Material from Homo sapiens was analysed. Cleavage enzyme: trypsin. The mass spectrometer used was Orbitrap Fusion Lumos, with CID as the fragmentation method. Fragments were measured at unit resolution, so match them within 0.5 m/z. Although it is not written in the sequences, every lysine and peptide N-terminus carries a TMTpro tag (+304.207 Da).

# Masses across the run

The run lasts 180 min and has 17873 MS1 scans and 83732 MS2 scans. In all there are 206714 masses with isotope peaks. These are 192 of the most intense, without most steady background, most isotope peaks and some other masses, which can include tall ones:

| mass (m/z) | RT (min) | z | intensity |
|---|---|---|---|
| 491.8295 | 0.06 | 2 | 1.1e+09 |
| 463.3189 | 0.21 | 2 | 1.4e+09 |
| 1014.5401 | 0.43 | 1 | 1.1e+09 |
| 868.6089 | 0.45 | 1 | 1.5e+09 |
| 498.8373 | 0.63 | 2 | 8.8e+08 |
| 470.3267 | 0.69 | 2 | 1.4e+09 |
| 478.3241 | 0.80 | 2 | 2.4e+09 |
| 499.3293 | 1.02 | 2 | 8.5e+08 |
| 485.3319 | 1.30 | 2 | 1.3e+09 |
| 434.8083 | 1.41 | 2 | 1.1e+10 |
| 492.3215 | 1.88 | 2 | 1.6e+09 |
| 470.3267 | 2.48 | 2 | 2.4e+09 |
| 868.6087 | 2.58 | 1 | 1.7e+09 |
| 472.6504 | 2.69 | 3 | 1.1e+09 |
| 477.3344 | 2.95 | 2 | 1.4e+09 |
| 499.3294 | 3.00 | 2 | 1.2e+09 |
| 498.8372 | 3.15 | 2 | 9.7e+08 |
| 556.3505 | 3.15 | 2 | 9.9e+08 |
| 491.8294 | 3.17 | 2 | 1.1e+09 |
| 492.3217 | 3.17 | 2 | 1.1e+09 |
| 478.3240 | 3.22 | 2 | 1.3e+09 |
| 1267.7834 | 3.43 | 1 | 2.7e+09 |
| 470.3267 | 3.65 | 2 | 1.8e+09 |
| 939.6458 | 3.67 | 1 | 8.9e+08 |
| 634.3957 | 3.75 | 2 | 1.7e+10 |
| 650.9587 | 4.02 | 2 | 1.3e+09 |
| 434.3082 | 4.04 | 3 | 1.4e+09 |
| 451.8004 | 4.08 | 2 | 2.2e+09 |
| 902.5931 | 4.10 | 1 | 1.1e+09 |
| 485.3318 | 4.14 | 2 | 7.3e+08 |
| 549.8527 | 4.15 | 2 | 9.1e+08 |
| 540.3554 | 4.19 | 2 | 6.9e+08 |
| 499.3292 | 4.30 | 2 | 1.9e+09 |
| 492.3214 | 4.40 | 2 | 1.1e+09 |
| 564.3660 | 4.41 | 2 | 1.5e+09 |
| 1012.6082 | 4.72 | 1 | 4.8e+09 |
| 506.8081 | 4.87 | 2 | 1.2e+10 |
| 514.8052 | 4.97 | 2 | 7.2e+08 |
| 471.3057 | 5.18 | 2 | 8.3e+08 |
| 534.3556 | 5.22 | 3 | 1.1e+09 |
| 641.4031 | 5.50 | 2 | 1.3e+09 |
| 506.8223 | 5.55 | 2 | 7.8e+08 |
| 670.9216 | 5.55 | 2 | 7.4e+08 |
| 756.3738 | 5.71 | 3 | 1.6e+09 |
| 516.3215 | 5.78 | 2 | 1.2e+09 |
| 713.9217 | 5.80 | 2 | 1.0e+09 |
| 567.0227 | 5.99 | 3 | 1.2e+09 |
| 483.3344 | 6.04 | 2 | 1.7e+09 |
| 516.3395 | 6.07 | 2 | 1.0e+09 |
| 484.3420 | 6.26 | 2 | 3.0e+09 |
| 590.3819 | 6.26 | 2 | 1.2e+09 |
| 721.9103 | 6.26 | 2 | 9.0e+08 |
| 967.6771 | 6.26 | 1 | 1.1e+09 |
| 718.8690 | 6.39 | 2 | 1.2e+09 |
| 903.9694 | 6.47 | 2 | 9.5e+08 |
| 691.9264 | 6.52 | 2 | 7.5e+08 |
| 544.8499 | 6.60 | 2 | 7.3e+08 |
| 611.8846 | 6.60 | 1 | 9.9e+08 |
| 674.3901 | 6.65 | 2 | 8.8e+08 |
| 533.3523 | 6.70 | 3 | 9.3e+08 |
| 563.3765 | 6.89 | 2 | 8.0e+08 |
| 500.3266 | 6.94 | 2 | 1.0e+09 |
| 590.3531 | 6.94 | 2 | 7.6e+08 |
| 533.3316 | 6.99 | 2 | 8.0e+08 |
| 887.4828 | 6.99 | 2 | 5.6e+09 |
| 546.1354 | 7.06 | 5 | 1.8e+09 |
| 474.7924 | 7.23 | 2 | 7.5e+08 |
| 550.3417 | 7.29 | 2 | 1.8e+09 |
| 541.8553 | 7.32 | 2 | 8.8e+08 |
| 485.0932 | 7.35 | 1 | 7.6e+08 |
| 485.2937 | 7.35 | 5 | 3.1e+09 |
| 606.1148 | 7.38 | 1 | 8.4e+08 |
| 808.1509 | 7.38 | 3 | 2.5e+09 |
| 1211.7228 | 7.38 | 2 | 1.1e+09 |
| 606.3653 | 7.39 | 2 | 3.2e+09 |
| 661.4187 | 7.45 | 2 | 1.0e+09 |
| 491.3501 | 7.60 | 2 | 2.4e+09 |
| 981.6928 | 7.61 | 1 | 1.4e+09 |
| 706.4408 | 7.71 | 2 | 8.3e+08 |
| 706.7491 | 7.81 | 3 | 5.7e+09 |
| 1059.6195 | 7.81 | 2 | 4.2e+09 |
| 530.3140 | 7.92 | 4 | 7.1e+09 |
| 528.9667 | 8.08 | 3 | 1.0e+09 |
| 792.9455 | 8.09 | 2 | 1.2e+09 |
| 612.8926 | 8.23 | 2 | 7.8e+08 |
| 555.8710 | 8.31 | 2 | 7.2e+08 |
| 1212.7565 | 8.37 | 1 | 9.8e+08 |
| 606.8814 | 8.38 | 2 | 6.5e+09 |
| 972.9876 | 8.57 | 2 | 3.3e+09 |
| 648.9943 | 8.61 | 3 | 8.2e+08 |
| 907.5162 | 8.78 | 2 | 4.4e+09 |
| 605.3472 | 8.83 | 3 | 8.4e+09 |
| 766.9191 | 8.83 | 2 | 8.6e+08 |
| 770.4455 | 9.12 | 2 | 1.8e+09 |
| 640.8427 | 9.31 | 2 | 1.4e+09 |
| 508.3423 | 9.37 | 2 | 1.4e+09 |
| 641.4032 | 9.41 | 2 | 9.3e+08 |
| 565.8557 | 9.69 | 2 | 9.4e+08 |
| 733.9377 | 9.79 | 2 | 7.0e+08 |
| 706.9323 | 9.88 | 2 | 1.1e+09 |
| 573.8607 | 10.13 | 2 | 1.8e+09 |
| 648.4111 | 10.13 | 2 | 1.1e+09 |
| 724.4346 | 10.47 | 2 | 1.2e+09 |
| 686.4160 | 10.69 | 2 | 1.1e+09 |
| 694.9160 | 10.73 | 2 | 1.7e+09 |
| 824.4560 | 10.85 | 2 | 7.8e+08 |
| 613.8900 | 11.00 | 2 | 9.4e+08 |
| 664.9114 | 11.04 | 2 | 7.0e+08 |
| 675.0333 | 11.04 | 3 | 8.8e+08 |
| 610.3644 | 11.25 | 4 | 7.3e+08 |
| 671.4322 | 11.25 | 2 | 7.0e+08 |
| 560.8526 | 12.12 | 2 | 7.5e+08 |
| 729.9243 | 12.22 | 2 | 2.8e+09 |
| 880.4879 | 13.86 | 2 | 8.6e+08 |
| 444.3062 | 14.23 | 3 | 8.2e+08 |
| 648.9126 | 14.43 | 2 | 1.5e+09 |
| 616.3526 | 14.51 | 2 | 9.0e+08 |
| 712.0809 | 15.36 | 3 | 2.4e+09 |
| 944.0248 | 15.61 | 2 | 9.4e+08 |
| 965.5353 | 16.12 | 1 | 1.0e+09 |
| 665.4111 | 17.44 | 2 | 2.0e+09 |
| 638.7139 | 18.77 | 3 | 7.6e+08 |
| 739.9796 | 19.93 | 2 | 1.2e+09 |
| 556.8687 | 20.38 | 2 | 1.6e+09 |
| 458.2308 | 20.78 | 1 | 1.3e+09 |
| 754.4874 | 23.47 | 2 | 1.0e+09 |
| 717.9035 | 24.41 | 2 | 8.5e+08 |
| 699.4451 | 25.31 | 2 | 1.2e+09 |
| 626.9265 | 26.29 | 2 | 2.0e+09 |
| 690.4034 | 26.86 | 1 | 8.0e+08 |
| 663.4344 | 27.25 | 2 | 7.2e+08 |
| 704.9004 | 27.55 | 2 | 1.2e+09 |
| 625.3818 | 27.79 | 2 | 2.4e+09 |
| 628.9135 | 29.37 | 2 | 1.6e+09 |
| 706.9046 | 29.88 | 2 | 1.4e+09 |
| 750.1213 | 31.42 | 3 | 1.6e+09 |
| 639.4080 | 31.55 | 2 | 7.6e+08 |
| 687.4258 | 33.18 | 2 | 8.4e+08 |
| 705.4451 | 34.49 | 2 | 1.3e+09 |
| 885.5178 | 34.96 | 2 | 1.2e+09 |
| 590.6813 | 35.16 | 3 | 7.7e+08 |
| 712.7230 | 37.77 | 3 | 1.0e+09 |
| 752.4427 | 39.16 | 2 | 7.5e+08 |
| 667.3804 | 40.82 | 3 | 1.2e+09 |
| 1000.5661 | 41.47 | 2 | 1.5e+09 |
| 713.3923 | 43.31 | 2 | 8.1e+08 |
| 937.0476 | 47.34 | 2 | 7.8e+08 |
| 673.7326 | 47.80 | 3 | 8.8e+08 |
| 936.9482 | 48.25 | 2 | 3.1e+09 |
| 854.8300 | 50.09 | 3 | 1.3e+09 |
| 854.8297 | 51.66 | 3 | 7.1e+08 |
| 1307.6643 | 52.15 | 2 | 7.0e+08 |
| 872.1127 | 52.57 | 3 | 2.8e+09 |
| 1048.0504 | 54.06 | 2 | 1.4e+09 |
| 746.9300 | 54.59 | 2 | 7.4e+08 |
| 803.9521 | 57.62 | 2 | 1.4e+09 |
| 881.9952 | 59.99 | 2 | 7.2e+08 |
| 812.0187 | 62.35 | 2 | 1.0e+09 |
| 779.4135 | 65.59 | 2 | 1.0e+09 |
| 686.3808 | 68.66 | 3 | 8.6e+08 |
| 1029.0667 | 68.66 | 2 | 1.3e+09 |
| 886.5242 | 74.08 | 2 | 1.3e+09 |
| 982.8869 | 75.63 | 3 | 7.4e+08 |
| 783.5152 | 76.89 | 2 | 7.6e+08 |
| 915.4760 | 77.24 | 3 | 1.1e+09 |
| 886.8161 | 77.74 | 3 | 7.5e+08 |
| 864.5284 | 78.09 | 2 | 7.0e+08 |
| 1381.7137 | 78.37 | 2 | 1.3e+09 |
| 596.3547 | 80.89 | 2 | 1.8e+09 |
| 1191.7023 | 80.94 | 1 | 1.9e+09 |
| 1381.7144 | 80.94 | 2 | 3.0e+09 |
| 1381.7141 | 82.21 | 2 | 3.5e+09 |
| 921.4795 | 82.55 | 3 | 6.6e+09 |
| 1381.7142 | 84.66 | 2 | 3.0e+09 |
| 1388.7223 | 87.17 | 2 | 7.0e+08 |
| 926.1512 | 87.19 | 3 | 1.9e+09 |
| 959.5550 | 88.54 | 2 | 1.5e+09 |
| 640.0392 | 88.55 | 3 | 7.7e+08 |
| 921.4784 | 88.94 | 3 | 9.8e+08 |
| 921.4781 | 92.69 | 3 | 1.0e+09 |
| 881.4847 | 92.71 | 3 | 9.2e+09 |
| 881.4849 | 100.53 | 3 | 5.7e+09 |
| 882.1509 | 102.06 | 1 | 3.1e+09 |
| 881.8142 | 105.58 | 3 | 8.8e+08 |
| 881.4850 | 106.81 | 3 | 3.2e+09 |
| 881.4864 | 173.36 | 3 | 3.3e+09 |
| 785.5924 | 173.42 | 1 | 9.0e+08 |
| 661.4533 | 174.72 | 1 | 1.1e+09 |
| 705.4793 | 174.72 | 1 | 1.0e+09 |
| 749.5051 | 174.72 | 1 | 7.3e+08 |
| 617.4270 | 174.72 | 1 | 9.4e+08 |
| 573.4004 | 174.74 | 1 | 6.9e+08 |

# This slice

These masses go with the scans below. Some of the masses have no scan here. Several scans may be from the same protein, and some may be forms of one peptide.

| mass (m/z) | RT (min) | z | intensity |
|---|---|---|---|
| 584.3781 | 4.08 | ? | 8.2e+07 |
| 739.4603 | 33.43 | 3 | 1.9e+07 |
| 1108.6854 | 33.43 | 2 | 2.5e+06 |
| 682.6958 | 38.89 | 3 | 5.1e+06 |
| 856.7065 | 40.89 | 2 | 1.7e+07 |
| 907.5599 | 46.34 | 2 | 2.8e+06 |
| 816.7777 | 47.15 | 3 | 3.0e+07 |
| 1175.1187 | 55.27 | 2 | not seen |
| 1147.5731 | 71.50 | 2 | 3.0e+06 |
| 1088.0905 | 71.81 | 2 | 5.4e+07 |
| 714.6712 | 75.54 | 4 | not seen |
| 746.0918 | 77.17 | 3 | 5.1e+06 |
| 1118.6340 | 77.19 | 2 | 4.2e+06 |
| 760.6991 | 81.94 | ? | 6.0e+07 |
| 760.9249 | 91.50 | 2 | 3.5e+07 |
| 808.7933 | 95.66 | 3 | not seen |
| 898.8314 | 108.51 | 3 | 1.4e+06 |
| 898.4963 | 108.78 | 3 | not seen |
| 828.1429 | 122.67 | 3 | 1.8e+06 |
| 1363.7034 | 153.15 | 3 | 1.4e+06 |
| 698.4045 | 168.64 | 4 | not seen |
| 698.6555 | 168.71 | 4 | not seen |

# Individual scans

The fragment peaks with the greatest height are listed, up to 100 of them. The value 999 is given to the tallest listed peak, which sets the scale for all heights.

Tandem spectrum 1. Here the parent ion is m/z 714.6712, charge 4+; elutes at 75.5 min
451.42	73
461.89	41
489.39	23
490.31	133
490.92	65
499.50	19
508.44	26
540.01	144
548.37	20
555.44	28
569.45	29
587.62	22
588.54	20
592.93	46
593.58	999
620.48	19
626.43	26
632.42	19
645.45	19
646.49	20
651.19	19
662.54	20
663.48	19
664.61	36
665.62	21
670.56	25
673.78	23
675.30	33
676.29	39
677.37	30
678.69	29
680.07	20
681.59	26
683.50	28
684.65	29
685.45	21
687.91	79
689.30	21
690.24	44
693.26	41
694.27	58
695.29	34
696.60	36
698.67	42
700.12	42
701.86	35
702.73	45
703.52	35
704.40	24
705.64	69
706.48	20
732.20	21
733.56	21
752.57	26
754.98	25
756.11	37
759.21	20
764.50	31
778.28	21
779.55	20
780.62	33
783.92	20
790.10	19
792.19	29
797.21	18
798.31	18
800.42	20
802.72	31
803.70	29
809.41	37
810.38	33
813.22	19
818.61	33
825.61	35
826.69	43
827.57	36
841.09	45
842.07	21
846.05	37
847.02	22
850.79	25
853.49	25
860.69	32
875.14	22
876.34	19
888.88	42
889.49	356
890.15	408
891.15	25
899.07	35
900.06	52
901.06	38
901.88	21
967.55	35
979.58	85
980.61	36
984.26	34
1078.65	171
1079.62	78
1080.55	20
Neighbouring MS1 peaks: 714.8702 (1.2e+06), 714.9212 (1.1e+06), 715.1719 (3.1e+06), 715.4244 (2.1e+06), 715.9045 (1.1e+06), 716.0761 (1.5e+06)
Top hit: LYDILGVPPGASENELKK (99%)
Source protein: DnaJ homolog subfamily A member 2 (DNAJA2, O60884)
Matched peaks: 593.58 (y11(3+)) | 889.49 (y11(2+)) | 1078.65 (b7) | 540.01 (b7(2+)) | 490.31 (b6(2+)) | 979.58 (b6) | 1079.62 (b7+i) | 451.42 (y1) | 980.61 (b6+i)

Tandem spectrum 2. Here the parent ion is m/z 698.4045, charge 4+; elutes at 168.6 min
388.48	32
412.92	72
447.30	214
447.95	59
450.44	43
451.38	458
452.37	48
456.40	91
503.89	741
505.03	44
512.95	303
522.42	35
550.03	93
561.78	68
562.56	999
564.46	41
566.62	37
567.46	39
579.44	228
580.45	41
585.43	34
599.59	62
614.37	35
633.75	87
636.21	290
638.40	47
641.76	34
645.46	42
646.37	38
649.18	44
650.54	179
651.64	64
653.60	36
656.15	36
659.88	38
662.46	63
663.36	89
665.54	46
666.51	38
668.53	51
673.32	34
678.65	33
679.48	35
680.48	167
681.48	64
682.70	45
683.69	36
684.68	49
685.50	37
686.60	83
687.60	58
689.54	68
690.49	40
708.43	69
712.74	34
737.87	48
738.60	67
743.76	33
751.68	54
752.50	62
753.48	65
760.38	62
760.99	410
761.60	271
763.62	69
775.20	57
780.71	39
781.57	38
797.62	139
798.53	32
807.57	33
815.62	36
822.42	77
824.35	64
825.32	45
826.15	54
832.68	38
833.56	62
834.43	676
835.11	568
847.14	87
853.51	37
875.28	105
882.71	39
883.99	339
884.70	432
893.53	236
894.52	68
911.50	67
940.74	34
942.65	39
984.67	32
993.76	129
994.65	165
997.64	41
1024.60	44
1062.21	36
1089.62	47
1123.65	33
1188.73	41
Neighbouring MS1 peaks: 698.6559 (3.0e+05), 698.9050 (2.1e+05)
Top hit: VYADASLVFPLLVAETFAQK (99%)
Source protein: Deoxyhypusine synthase (DHPS, P49366)
Matched peaks: 562.56 (b8(2+) or y2-NH3) | 834.43 (y12(2+)) | 451.38 (y1) | 760.99 (y11(2+)) | 883.99 (y13(2+)) | 512.95 (b7(2+)) | 636.21 (b9(2+)) | 893.53 (b6-H2O) | 579.44 (y2) | 650.54 (y3) | 797.62 (y4 or b12(2+)) | 875.28 (y13-H2O(2+)) | 550.03 (y7(2+)) | 456.40 (b6(2+)) | 847.14 (b13(2+)) | 894.52 (b6-H2O+i) | 911.50 (b6) | 753.48 (b4) | 651.64 (y3+i) | 452.37 (y1+i) | 638.40 (b3) | 1024.60 (b7) | 580.45 (y2+i) | 567.46 (b2) | 1123.65 (b8)

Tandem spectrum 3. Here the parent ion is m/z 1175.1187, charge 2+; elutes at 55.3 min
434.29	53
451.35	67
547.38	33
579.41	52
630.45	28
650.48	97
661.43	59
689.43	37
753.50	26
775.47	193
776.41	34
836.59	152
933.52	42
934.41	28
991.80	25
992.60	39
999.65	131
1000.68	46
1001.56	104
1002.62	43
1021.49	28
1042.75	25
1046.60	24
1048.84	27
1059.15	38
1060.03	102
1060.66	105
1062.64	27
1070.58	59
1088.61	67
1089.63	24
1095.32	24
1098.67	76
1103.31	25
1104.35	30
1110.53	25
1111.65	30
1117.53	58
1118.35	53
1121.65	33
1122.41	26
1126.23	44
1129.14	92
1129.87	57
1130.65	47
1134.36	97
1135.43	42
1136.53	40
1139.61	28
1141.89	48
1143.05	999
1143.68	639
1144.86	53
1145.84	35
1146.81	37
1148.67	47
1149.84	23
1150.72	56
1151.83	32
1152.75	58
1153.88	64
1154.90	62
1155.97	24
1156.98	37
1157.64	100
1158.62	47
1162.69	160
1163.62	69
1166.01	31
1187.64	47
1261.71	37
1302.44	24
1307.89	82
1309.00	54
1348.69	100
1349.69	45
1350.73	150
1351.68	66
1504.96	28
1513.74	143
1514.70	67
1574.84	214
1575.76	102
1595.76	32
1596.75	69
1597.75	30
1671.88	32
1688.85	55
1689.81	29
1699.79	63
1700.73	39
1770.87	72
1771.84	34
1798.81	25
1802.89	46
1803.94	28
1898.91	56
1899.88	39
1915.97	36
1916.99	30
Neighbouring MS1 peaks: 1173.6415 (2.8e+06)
Top hit: EINNPESVYYWAQK (99%)
Source protein: Deoxyhypusine synthase (DHPS, P49366)
Matched peaks: 1574.84 (y10) | 775.47 (b4) | 1162.69 (y6) | 836.59 (y4) | 1350.73 (b9) | 1513.74 (b10) | 999.65 (y5) | 1060.66 (a7) | 1001.56 (b6) | 1575.76 (y10+i) | 1348.69 (y8) | 650.48 (y3) | 1770.87 (b12) | 1163.62 (y6+i) | 451.35 (y1) | 1088.61 (b7) | 1514.70 (b10+i) | 1351.68 (b9+i) | 1699.79 (b11) | 661.43 (b3) | 1070.58 (b7-H2O) | 1688.85 (y11) | 579.41 (y2) | 1187.64 (b8) | 1802.89 (y12) | 1000.68 (y5+i) | 1349.69 (y8+i) | 1002.62 (b6+i) | 1700.73 (b11+i) | 1261.71 (y7) | 1915.97 (y13) | 1771.84 (b12+i) | 776.41 (b4+i) | 547.38 (b2) | 1916.99 (y13+i) | 1689.81 (y11+i) | 1803.94 (y12+i) | 1089.63 (b7+i)

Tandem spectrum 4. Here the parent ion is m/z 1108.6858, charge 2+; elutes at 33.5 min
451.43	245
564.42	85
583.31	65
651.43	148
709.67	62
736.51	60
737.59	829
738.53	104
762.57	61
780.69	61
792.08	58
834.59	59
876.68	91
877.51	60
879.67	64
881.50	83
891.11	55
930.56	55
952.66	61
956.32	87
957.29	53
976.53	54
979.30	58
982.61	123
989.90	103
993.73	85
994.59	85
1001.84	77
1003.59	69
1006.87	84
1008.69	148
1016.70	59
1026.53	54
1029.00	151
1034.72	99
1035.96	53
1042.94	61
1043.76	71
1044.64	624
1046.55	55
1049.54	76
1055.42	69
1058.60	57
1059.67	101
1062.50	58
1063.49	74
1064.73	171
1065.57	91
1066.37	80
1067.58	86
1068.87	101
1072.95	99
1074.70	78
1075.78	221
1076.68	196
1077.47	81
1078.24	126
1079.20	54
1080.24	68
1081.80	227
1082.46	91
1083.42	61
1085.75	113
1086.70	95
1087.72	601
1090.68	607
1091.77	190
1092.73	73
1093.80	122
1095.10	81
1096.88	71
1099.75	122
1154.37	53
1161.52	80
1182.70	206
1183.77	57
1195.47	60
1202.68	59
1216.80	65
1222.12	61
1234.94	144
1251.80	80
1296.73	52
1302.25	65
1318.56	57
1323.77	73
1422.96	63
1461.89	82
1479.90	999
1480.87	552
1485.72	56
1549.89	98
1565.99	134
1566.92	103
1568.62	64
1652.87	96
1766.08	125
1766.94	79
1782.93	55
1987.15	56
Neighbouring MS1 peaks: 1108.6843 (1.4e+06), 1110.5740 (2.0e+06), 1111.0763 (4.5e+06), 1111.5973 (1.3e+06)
Top hit: KPSISITTESLK (99%)
Source protein: Apoptotic chromatin condensation inducer in the nucleus (ACIN1, Q9UKV3)
Matched peaks: 1479.90 (y11) | 737.59 (b1) | 1480.87 (y11+i) | 451.43 (y1) | 1182.70 (y8) | 651.43 (y3) | 1234.94 (b6) | 1565.99 (b9) | 1766.08 (b11) | 982.61 (y6) | 1093.80 (a5) | 1099.75 (p-H2O(2+)) | 738.53 (b1+i) | 1566.92 (b9+i) | 1034.72 (b4) | 1652.87 (b10) | 564.42 (y2) | 881.50 (y5) | 1461.89 (y11-H2O) | 1766.94 (b11+i) | 1216.80 (b6-H2O) | 709.67 (a1) | 762.57 (y4-H2O) | 1016.70 (b4-H2O) | 834.59 (b2) | 1183.77 (y8+i)

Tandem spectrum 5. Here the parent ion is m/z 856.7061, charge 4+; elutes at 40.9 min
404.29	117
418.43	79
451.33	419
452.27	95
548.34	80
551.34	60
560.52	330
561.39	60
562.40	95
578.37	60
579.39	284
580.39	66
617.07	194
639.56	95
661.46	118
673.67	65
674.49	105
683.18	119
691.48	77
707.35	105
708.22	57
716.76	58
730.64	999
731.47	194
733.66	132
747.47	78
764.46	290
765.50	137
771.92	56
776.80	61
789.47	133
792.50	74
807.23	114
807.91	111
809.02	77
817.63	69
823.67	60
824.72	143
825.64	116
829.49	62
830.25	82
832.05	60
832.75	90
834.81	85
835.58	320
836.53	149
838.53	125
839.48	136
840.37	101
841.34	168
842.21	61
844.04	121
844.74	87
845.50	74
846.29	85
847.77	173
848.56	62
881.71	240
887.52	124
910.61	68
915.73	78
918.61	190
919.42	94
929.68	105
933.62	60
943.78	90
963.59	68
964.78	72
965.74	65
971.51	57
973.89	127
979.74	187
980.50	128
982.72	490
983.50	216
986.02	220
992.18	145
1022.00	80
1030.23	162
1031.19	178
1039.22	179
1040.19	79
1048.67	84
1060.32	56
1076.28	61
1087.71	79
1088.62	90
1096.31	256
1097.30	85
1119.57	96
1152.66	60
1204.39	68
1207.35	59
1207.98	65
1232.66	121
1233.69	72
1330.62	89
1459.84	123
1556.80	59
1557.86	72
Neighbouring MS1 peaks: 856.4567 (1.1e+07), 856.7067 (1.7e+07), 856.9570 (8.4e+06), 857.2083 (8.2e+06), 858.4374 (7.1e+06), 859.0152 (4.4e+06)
Top hit: VSGLQGSDALNIQQNQTSGGSLQAGQQK with an M+1 precursor (70%)
Source protein: Transcription factor Sp1 (SP1, P08047), if the peptide is right
Matched peaks: 730.64 (b12(2+)) | 982.72 (y16(2+)) | 451.33 (y1) | 560.52 (b9(2+)) | 835.58 (y5) | 764.46 (y4) | 579.39 (y2) | 1096.31 (y18(2+)) | 918.61 (y15(2+)) | 979.74 (b16(2+)) | 1039.22 (y17(2+)) | 1030.23 (b17(2+) or y17-H2O(2+)) | 836.53 (y5+i) | 765.50 (y4+i) | 789.47 (b5) | 733.66 (y12(2+)) | 1459.84 (b12) | 1232.66 (b10) | 683.18 (y11(2+)) | 661.46 (b4) | 404.29 (b1) | 707.35 (y3) | 1119.57 (b9) | 562.40 (y2-NH3) | 452.27 (y1+i) | 639.56 (y10(2+)) | 1330.62 (b24(2+)) | 1048.67 (b8) | 548.34 (b3) | 418.43 (y5(2+)) | 747.47 (y4-NH3) | 1233.69 (b10+i) | 963.59 (y6) | 580.39 (y2+i) | 829.49 (b6-NH3) | 933.62 (b7) | 1152.66 (y19(2+)) | 708.22 (y3+i)

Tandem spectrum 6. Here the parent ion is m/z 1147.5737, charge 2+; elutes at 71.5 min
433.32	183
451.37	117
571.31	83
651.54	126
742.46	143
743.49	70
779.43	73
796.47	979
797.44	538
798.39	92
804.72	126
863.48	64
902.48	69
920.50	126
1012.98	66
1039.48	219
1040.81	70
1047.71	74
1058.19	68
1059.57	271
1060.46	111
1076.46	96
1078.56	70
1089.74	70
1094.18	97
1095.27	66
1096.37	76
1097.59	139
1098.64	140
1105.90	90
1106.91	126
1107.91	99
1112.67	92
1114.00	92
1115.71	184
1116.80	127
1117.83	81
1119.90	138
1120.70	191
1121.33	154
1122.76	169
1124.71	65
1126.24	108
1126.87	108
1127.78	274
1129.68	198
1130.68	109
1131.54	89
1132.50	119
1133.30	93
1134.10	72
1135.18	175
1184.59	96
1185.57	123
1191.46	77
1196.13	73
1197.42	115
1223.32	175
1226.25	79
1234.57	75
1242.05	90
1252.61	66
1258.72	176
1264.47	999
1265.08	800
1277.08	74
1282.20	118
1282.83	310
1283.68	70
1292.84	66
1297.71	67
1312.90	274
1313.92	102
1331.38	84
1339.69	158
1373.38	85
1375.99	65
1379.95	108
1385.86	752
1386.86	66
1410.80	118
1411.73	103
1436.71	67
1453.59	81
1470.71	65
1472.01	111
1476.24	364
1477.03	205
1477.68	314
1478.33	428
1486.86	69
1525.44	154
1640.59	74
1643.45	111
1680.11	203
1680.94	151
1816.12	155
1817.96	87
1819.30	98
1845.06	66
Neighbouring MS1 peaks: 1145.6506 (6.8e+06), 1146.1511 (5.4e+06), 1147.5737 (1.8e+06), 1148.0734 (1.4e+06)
Top hit: unknown

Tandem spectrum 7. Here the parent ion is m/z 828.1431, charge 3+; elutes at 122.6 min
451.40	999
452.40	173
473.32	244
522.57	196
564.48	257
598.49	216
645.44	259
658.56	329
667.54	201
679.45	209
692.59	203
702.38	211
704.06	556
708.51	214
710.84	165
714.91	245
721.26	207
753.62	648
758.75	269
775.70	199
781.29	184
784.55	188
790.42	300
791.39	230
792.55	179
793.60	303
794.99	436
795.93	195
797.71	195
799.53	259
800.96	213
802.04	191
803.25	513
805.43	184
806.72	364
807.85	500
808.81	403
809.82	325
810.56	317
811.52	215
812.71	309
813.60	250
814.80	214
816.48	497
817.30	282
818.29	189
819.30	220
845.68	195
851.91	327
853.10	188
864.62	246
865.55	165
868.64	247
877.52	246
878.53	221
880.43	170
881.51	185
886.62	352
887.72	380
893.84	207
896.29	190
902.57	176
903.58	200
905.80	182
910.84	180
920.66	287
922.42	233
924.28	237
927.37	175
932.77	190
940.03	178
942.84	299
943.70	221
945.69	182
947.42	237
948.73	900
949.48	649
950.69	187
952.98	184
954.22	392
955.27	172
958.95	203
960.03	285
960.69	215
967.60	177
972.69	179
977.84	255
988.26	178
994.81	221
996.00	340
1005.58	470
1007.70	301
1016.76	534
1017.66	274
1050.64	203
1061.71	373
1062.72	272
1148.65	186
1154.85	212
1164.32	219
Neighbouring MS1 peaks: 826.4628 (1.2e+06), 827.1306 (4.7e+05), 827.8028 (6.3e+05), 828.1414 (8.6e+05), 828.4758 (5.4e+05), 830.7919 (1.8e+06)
Top hit: QFQADLQTAVVIANDIK (99%)
Source protein: Cytospin-A (SPECC1L, Q69YQ0)
Matched peaks: 451.40 (y1) | 753.62 (b11(2+)) | 704.06 (b10(2+)) | 1016.76 (b16(2+)) | 794.99 (y12(2+)) | 793.60 (y4) | 1007.70 (b6) | 564.48 (y2) | 977.84 (y6) | 864.62 (y5) | 708.51 (b3) | 679.45 (y3) | 845.68 (b13(2+)) | 902.57 (b14(2+)) | 452.40 (y1+i) | 865.55 (y5+i)

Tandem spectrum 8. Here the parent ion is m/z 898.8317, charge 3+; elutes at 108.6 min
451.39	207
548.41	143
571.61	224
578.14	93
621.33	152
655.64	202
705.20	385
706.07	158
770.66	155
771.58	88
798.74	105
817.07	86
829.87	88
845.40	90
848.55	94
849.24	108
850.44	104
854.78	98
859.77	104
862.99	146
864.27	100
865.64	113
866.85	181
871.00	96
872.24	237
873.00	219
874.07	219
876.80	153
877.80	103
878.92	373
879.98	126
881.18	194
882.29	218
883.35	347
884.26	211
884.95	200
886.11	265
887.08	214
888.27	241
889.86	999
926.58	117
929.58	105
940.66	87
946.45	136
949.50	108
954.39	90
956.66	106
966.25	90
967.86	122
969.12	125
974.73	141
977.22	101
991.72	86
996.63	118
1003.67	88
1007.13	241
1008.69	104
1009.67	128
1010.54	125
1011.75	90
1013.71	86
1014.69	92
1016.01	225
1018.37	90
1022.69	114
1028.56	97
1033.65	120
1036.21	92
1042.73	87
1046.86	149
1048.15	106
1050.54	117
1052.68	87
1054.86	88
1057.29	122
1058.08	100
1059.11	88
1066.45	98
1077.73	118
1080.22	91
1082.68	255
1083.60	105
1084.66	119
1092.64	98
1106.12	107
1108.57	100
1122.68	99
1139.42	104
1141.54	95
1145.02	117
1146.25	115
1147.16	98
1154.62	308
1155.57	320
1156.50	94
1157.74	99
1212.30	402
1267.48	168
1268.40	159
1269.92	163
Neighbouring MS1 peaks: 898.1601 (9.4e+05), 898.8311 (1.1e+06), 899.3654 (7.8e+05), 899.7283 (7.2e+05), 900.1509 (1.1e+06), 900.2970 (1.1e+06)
Top hit: LIGEPDLVVSVIPNNSNENIPR with an M+1 precursor (25%) / LIGEPDLVVSVIPN(+0.98)NSNENIPR (10%)
Source protein: RecQ-mediated genome instability protein 1 (RMI1, Q9H9A7), if the peptide is right
Matched peaks for the leading candidate: 705.20 (b11-H2O(2+)) | 883.35 (y16(2+)) | 1155.57 (b19(2+)) | 1154.62 (y10) | 770.66 (b12(2+)) | 1033.65 (b17(2+)) | 929.58 (b6) | 1141.54 (b8) | 1042.73 (b7) | 940.66 (y17(2+))

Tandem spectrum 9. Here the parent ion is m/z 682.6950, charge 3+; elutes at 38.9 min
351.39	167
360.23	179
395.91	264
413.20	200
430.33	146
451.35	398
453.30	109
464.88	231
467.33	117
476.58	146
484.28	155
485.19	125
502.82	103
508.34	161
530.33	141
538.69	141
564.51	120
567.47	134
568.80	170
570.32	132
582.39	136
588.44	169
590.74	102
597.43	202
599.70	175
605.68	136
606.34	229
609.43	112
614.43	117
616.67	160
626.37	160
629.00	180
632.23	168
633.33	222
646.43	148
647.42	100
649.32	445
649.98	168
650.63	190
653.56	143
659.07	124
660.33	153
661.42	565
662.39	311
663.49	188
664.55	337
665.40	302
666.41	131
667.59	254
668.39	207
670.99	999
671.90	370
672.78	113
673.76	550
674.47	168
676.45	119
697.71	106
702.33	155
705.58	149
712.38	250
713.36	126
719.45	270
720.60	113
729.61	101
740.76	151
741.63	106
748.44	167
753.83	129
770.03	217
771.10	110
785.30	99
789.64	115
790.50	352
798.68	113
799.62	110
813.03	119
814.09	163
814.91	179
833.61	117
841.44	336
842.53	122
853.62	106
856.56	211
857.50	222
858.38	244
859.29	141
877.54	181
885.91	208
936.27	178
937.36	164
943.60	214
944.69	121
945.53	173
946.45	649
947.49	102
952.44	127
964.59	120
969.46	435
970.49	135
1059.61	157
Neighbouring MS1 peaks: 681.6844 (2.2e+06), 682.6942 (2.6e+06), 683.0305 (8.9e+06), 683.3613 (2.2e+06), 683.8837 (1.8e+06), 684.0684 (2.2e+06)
Top hit: AETLASSLQEDLAHTR (99%)
Source protein: Cytospin-A (SPECC1L, Q69YQ0)
Matched peaks: 969.46 (y8) | 790.50 (b5) | 664.55 (y12(2+)) | 841.44 (y7) | 719.45 (b4) | 712.38 (y6) | 606.34 (b3) | 597.43 (y5) | 413.20 (y3) | 877.54 (b6) | 629.00 (y11(2+)) | 484.28 (y4) | 970.49 (y8+i) | 713.36 (y6+i) | 842.53 (y7+i) | 964.59 (b7) | 720.60 (b4+i)

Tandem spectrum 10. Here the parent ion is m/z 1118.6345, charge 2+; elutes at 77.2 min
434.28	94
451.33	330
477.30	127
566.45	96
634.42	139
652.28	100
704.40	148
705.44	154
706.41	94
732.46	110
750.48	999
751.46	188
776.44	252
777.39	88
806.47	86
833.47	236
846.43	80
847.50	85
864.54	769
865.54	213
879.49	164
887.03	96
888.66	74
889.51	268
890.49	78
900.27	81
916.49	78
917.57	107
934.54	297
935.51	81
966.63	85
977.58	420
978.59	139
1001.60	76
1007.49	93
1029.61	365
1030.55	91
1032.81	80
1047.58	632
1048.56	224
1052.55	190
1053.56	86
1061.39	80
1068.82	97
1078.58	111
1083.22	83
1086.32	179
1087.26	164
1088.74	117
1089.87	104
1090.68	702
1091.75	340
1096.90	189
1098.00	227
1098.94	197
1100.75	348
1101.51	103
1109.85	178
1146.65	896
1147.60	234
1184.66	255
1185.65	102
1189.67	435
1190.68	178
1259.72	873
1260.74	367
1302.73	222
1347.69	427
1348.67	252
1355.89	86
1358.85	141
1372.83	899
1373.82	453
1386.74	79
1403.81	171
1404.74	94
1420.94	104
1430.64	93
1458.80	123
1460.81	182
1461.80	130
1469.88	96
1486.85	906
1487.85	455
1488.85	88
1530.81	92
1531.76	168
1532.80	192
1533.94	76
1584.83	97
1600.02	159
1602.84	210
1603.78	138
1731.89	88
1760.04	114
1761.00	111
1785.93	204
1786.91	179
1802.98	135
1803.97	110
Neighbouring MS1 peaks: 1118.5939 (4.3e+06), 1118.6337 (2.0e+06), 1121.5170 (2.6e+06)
Top hit: GDNLETLVLLNPSDK (99%)
Source protein: Microtubule-associated protein 1S (MAP1S, Q66K74)
Matched peaks: 750.48 (y4) | 1486.85 (b11) | 1372.83 (b10) | 1146.65 (b8) | 1259.72 (b9) | 864.54 (y5) | 1090.68 (y7) | 1047.58 (b7) | 1487.85 (b11+i) | 1373.82 (b10+i) | 1189.67 (y8) | 977.58 (y6) | 1260.74 (b9+i) | 1029.61 (b7-H2O) | 1091.75 (y7+i) | 451.33 (y1) | 934.54 (b6) | 833.47 (b5) | 1147.60 (b8+i) | 1048.56 (b7+i) | 1302.73 (y9) | 865.54 (y5+i) | 1785.93 (b14) | 1532.80 (y11) | 751.46 (y4+i) | 1786.91 (b14+i) | 1190.68 (y8+i) | 1109.85 (p-H2O(2+)) | 1403.81 (y10) | 704.40 (b4) | 978.59 (y6+i) | 477.30 (b2) | 1760.04 (y13) | 1761.00 (y13+i) | 732.46 (y4-H2O) | 917.57 (b6-NH3) | 1469.88 (b11-NH3) | 566.45 (y2) | 434.28 (y1-NH3) | 1404.74 (y10+i) | 847.50 (y5-NH3) | 935.51 (b6+i) | 846.43 (y5-H2O) | 1386.74 (y10-NH3) | 916.49 (b6-H2O) | 1533.94 (y11+i)

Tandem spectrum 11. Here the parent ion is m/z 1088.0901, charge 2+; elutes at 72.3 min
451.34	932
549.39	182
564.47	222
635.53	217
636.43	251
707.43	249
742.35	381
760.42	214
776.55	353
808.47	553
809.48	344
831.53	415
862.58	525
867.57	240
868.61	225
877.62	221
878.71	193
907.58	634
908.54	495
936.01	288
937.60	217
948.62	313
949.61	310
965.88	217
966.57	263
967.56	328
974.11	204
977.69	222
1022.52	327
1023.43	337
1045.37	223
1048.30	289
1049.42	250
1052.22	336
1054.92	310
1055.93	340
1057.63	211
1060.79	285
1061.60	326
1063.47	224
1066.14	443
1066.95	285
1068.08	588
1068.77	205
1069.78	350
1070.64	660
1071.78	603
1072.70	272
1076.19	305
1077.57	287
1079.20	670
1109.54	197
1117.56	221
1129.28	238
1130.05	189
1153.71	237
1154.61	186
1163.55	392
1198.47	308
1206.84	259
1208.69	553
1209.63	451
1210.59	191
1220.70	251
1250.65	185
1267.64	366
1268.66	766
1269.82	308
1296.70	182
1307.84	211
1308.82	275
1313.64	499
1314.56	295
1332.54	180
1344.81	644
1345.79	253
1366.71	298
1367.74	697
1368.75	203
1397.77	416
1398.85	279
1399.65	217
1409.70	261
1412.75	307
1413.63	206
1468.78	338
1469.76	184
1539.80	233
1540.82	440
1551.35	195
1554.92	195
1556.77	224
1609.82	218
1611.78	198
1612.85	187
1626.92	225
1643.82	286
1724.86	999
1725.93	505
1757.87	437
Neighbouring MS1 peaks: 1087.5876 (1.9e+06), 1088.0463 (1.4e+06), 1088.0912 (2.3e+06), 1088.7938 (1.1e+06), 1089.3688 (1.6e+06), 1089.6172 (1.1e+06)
Top hit: no reliable match

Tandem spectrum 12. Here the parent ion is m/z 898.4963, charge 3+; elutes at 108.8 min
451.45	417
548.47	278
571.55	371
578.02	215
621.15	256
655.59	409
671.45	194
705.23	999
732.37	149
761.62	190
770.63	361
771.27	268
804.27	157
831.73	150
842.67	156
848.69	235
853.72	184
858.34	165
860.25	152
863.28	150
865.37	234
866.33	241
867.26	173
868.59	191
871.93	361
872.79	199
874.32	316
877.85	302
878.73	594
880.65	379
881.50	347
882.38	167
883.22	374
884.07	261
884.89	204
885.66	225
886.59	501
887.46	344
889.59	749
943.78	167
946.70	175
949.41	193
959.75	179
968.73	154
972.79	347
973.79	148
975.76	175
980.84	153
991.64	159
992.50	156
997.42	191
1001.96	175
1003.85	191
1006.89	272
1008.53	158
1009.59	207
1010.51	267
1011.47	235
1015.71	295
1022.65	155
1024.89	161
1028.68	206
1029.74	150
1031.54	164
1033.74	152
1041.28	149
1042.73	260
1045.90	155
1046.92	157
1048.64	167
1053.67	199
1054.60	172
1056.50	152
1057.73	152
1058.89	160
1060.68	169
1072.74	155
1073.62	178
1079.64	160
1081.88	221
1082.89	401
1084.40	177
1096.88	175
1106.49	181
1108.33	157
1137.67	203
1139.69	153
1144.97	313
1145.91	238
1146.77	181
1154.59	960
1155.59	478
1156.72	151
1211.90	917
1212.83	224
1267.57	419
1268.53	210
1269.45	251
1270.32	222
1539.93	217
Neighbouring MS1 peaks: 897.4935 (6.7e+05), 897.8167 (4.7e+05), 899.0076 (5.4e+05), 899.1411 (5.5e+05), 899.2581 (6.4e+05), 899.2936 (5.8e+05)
Top hit: LIGEPDLVVSVIPNNSNENIPR (90%)
Source protein: RecQ-mediated genome instability protein 1 (RMI1, Q9H9A7)
Matched peaks: 705.23 (b11-H2O(2+)) | 1154.59 (y10) | 1211.90 (b20(2+)) | 1155.59 (y10+i) | 1267.57 (y11) | 883.22 (y16(2+)) | 770.63 (b12(2+)) | 1042.73 (b7) | 1539.93 (b12) | 578.02 (y10(2+)) | 1268.53 (y11+i) | 1053.67 (y19(2+)) | 1033.74 (b17(2+))

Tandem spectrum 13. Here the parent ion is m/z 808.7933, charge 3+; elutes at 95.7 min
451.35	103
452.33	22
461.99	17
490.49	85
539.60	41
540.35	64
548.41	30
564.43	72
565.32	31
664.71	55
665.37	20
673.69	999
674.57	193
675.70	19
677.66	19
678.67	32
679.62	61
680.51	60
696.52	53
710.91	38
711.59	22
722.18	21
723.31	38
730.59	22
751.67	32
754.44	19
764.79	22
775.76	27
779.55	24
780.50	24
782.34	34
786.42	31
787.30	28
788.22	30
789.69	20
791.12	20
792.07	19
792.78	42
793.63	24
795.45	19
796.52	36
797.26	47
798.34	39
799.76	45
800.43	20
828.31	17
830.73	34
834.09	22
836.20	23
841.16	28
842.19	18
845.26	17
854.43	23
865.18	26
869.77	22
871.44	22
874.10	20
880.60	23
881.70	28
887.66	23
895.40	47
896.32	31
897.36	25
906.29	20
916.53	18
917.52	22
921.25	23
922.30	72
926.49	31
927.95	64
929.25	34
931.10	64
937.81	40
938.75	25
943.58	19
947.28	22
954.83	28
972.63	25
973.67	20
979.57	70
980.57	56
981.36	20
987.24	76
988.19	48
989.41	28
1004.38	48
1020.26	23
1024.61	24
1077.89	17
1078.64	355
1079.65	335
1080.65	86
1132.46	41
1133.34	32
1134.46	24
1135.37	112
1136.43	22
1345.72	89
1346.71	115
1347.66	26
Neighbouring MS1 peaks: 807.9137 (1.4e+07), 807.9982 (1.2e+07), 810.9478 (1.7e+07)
Against scan 1, the neutral mass is about 431.30 Da lighter. Shared peaks include that scan's b6, b6(2+), b7 and y1. Shifted by that mass, divided by the ion's charge: that scan's y11(2+) to 673.69 (y10(2+) here).
Top hit: LYDILGVPPGASEN(+0.98)ELK (90%)
Source protein: DnaJ homolog subfamily A member 2 (DNAJA2, O60884)
Matched peaks: 673.69 (y10(2+)) | 1078.64 (b7) | 1346.71 (y10) | 451.35 (y1) | 490.49 (b6(2+)) | 564.43 (y2) | 979.57 (b6) | 980.57 (b6+i) | 565.32 (y2+i) | 1347.66 (y10+i) | 1024.61 (y6) | 452.33 (y1+i)

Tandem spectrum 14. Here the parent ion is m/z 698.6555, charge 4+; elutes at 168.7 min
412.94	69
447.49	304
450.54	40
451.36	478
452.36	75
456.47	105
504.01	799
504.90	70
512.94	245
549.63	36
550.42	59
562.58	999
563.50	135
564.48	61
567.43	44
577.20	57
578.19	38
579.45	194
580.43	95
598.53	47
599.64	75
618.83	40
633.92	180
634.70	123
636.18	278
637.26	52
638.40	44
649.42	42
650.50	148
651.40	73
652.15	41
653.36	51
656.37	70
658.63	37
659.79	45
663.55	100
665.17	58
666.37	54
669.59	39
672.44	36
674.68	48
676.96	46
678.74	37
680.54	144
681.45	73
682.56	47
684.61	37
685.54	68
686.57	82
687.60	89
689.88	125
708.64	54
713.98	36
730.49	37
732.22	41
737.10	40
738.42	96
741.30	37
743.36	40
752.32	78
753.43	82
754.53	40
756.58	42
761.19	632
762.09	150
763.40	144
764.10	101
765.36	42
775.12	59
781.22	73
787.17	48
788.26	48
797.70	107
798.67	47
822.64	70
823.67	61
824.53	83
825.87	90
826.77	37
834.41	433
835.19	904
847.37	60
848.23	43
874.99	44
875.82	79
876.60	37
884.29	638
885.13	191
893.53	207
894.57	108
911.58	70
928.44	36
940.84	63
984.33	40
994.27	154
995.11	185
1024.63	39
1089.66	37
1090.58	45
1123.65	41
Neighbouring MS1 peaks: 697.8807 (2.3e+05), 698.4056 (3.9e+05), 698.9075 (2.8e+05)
Top hit: VYADASLVFPLLVAETFAQK with an M+1 precursor (95%)
Source protein: Deoxyhypusine synthase (DHPS, P49366)
Matched peaks: 884.29 (y13(2+)) | 761.19 (y11(2+)) | 451.36 (y1) | 834.41 (y12(2+)) | 893.53 (b6-H2O) | 579.45 (y2) | 650.50 (y3) | 894.57 (b6-H2O+i) | 797.70 (b12(2+) or y4) | 456.47 (b6(2+)) | 580.43 (y2+i) | 824.53 (b5) | 753.43 (b4) | 452.36 (y1+i) | 651.40 (y3+i) | 911.58 (b6) | 567.43 (b2) | 1123.65 (b8) | 754.53 (b4+i) | 1024.63 (b7)

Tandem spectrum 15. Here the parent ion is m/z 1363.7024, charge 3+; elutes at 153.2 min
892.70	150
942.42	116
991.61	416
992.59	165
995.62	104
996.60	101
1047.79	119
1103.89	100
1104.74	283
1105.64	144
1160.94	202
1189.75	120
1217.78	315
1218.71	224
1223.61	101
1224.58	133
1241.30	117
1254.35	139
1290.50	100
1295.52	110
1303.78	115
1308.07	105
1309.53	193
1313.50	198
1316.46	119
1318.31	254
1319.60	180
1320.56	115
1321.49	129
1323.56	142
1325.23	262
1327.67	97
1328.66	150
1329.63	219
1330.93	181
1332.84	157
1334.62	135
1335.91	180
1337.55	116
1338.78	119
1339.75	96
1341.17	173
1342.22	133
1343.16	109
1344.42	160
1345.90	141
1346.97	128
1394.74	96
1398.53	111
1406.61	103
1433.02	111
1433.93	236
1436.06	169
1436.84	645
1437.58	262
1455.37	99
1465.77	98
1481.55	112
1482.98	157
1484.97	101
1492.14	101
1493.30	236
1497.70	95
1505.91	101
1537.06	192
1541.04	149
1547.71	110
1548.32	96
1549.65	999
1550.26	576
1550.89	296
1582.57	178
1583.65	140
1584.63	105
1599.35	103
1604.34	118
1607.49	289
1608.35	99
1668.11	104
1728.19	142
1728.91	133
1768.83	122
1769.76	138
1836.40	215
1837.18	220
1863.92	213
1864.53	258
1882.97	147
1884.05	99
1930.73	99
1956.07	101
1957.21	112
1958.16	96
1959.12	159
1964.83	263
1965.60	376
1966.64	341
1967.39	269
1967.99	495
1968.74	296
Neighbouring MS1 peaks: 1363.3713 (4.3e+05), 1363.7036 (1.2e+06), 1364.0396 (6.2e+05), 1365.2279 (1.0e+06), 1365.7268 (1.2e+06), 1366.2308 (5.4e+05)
Top hit: LSELEDLLPSRPEVPN(+0.98)IIGETEEVELQEFDSTR (75%)
Source protein: DnaJ homolog subfamily A member 2 (DNAJA2, O60884), if the peptide is right
Matched peaks: 1549.65 (y27(2+)) | 1436.84 (y25(2+)) | 991.61 (b6) | 1217.78 (b8) | 1607.49 (y28(2+)) | 1104.74 (b7 or b17(2+)) | 1433.93 (b23(2+)) | 1493.30 (y26(2+)) | 1218.71 (b8+i) | 1836.40 (y32(2+)) | 1863.92 (b30(2+) or y16-H2O) | 992.59 (b6+i) | 892.70 (b13(2+)) | 1882.97 (b14) | 1254.35 (b20(2+)) | 1769.76 (y15+i) | 1768.83 (y15) | 1604.34 (b26(2+)) | 1481.55 (y12) | 995.62 (y8) | 1223.61 (y10) | 1884.05 (b14+i)

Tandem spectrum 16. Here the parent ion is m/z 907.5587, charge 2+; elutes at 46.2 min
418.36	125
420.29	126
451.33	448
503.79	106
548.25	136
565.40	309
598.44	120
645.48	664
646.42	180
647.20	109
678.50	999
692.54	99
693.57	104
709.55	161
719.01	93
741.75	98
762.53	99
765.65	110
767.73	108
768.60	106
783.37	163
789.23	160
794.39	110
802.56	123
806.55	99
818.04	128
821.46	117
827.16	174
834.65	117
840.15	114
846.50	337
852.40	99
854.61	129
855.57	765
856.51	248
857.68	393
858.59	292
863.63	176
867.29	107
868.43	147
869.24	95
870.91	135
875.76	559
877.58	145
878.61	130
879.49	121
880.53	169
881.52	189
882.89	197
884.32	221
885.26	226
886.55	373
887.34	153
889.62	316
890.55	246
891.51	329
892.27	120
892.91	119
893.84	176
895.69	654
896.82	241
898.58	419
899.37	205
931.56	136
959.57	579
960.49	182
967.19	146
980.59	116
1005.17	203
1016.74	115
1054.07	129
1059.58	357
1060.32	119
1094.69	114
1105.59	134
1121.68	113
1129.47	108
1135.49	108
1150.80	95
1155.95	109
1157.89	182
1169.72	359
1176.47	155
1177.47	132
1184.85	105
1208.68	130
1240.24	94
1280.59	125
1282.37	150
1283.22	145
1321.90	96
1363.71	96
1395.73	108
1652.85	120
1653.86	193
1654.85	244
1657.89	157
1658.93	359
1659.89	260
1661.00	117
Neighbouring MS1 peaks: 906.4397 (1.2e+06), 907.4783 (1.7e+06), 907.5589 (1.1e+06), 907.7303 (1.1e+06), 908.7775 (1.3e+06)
Top hit: YQIHIPLPPK (95%)
Source protein: 26S proteasome regulatory subunit 7 (PSMC2, P35998)
Matched peaks: 855.57 (y5) | 645.48 (y3) | 959.57 (b5) | 451.33 (y1) | 898.58 (p-H2O(2+)) | 1169.72 (b7) | 846.50 (b4) | 856.51 (y5+i) | 960.49 (b5+i) | 646.42 (y3+i) | 709.55 (b3) | 548.25 (y2) | 1105.59 (y7)

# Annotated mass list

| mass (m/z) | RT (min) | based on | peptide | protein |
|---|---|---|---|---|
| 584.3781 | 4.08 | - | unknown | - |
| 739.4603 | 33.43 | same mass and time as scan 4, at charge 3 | KPSISITTESLK | ACIN1 |
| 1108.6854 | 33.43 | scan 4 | KPSISITTESLK | ACIN1 |
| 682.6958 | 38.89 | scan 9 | AETLASSLQEDLAHTR | SPECC1L |
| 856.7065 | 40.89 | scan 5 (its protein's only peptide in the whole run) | VSGLQGSDALNIQQNQTSGGSLQAGQQK with an M+1 precursor (uncertain) | SP1, if the peptide is right (rests on one peptide) |
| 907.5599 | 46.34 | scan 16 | YQIHIPLPPK | PSMC2 |
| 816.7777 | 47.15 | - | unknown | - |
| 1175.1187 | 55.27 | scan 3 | EINNPESVYYWAQK | DHPS |
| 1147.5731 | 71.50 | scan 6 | unknown | - |
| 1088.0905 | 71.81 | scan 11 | unknown | - |
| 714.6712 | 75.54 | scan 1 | LYDILGVPPGASENELKK | DNAJA2 |
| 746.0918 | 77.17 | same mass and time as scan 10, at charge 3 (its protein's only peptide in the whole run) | GDNLETLVLLNPSDK | MAP1S (rests on one peptide) |
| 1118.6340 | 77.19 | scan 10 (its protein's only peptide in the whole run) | GDNLETLVLLNPSDK | MAP1S (rests on one peptide) |
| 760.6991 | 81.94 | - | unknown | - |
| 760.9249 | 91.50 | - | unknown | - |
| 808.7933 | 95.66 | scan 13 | LYDILGVPPGASEN(+0.98)ELK | DNAJA2 |
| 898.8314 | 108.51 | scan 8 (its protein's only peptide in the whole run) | LIGEPDLVVSVIPNNSNENIPR with an M+1 precursor (only a guess) | RMI1, if the peptide is right (rests on one peptide) |
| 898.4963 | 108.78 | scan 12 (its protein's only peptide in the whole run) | LIGEPDLVVSVIPNNSNENIPR | RMI1 (rests on one peptide) |
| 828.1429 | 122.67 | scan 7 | QFQADLQTAVVIANDIK | SPECC1L |
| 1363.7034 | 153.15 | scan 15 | LSELEDLLPSRPEVPN(+0.98)IIGETEEVELQEFDSTR (uncertain) | DNAJA2, if the peptide is right |
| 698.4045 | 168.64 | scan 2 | VYADASLVFPLLVAETFAQK | DHPS |
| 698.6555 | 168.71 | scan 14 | VYADASLVFPLLVAETFAQK with an M+1 precursor | DHPS |

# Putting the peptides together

- Scans 1 and 13: 2 peptides of DnaJ homolog subfamily A member 2 (DNAJA2, O60884). These scans cover residues 9-26 of its 412 residues. Scan 15 may belong here too.
- Scans 2, 3 and 14: 2 peptides of Deoxyhypusine synthase (DHPS, P49366). These scans cover residues 213-226 and 339-358 of its 369 residues.
- Scans 7 and 9: 2 peptides of Cytospin-A (SPECC1L, Q69YQ0). These scans cover residues 619-634 and 748-764 of its 1117 residues.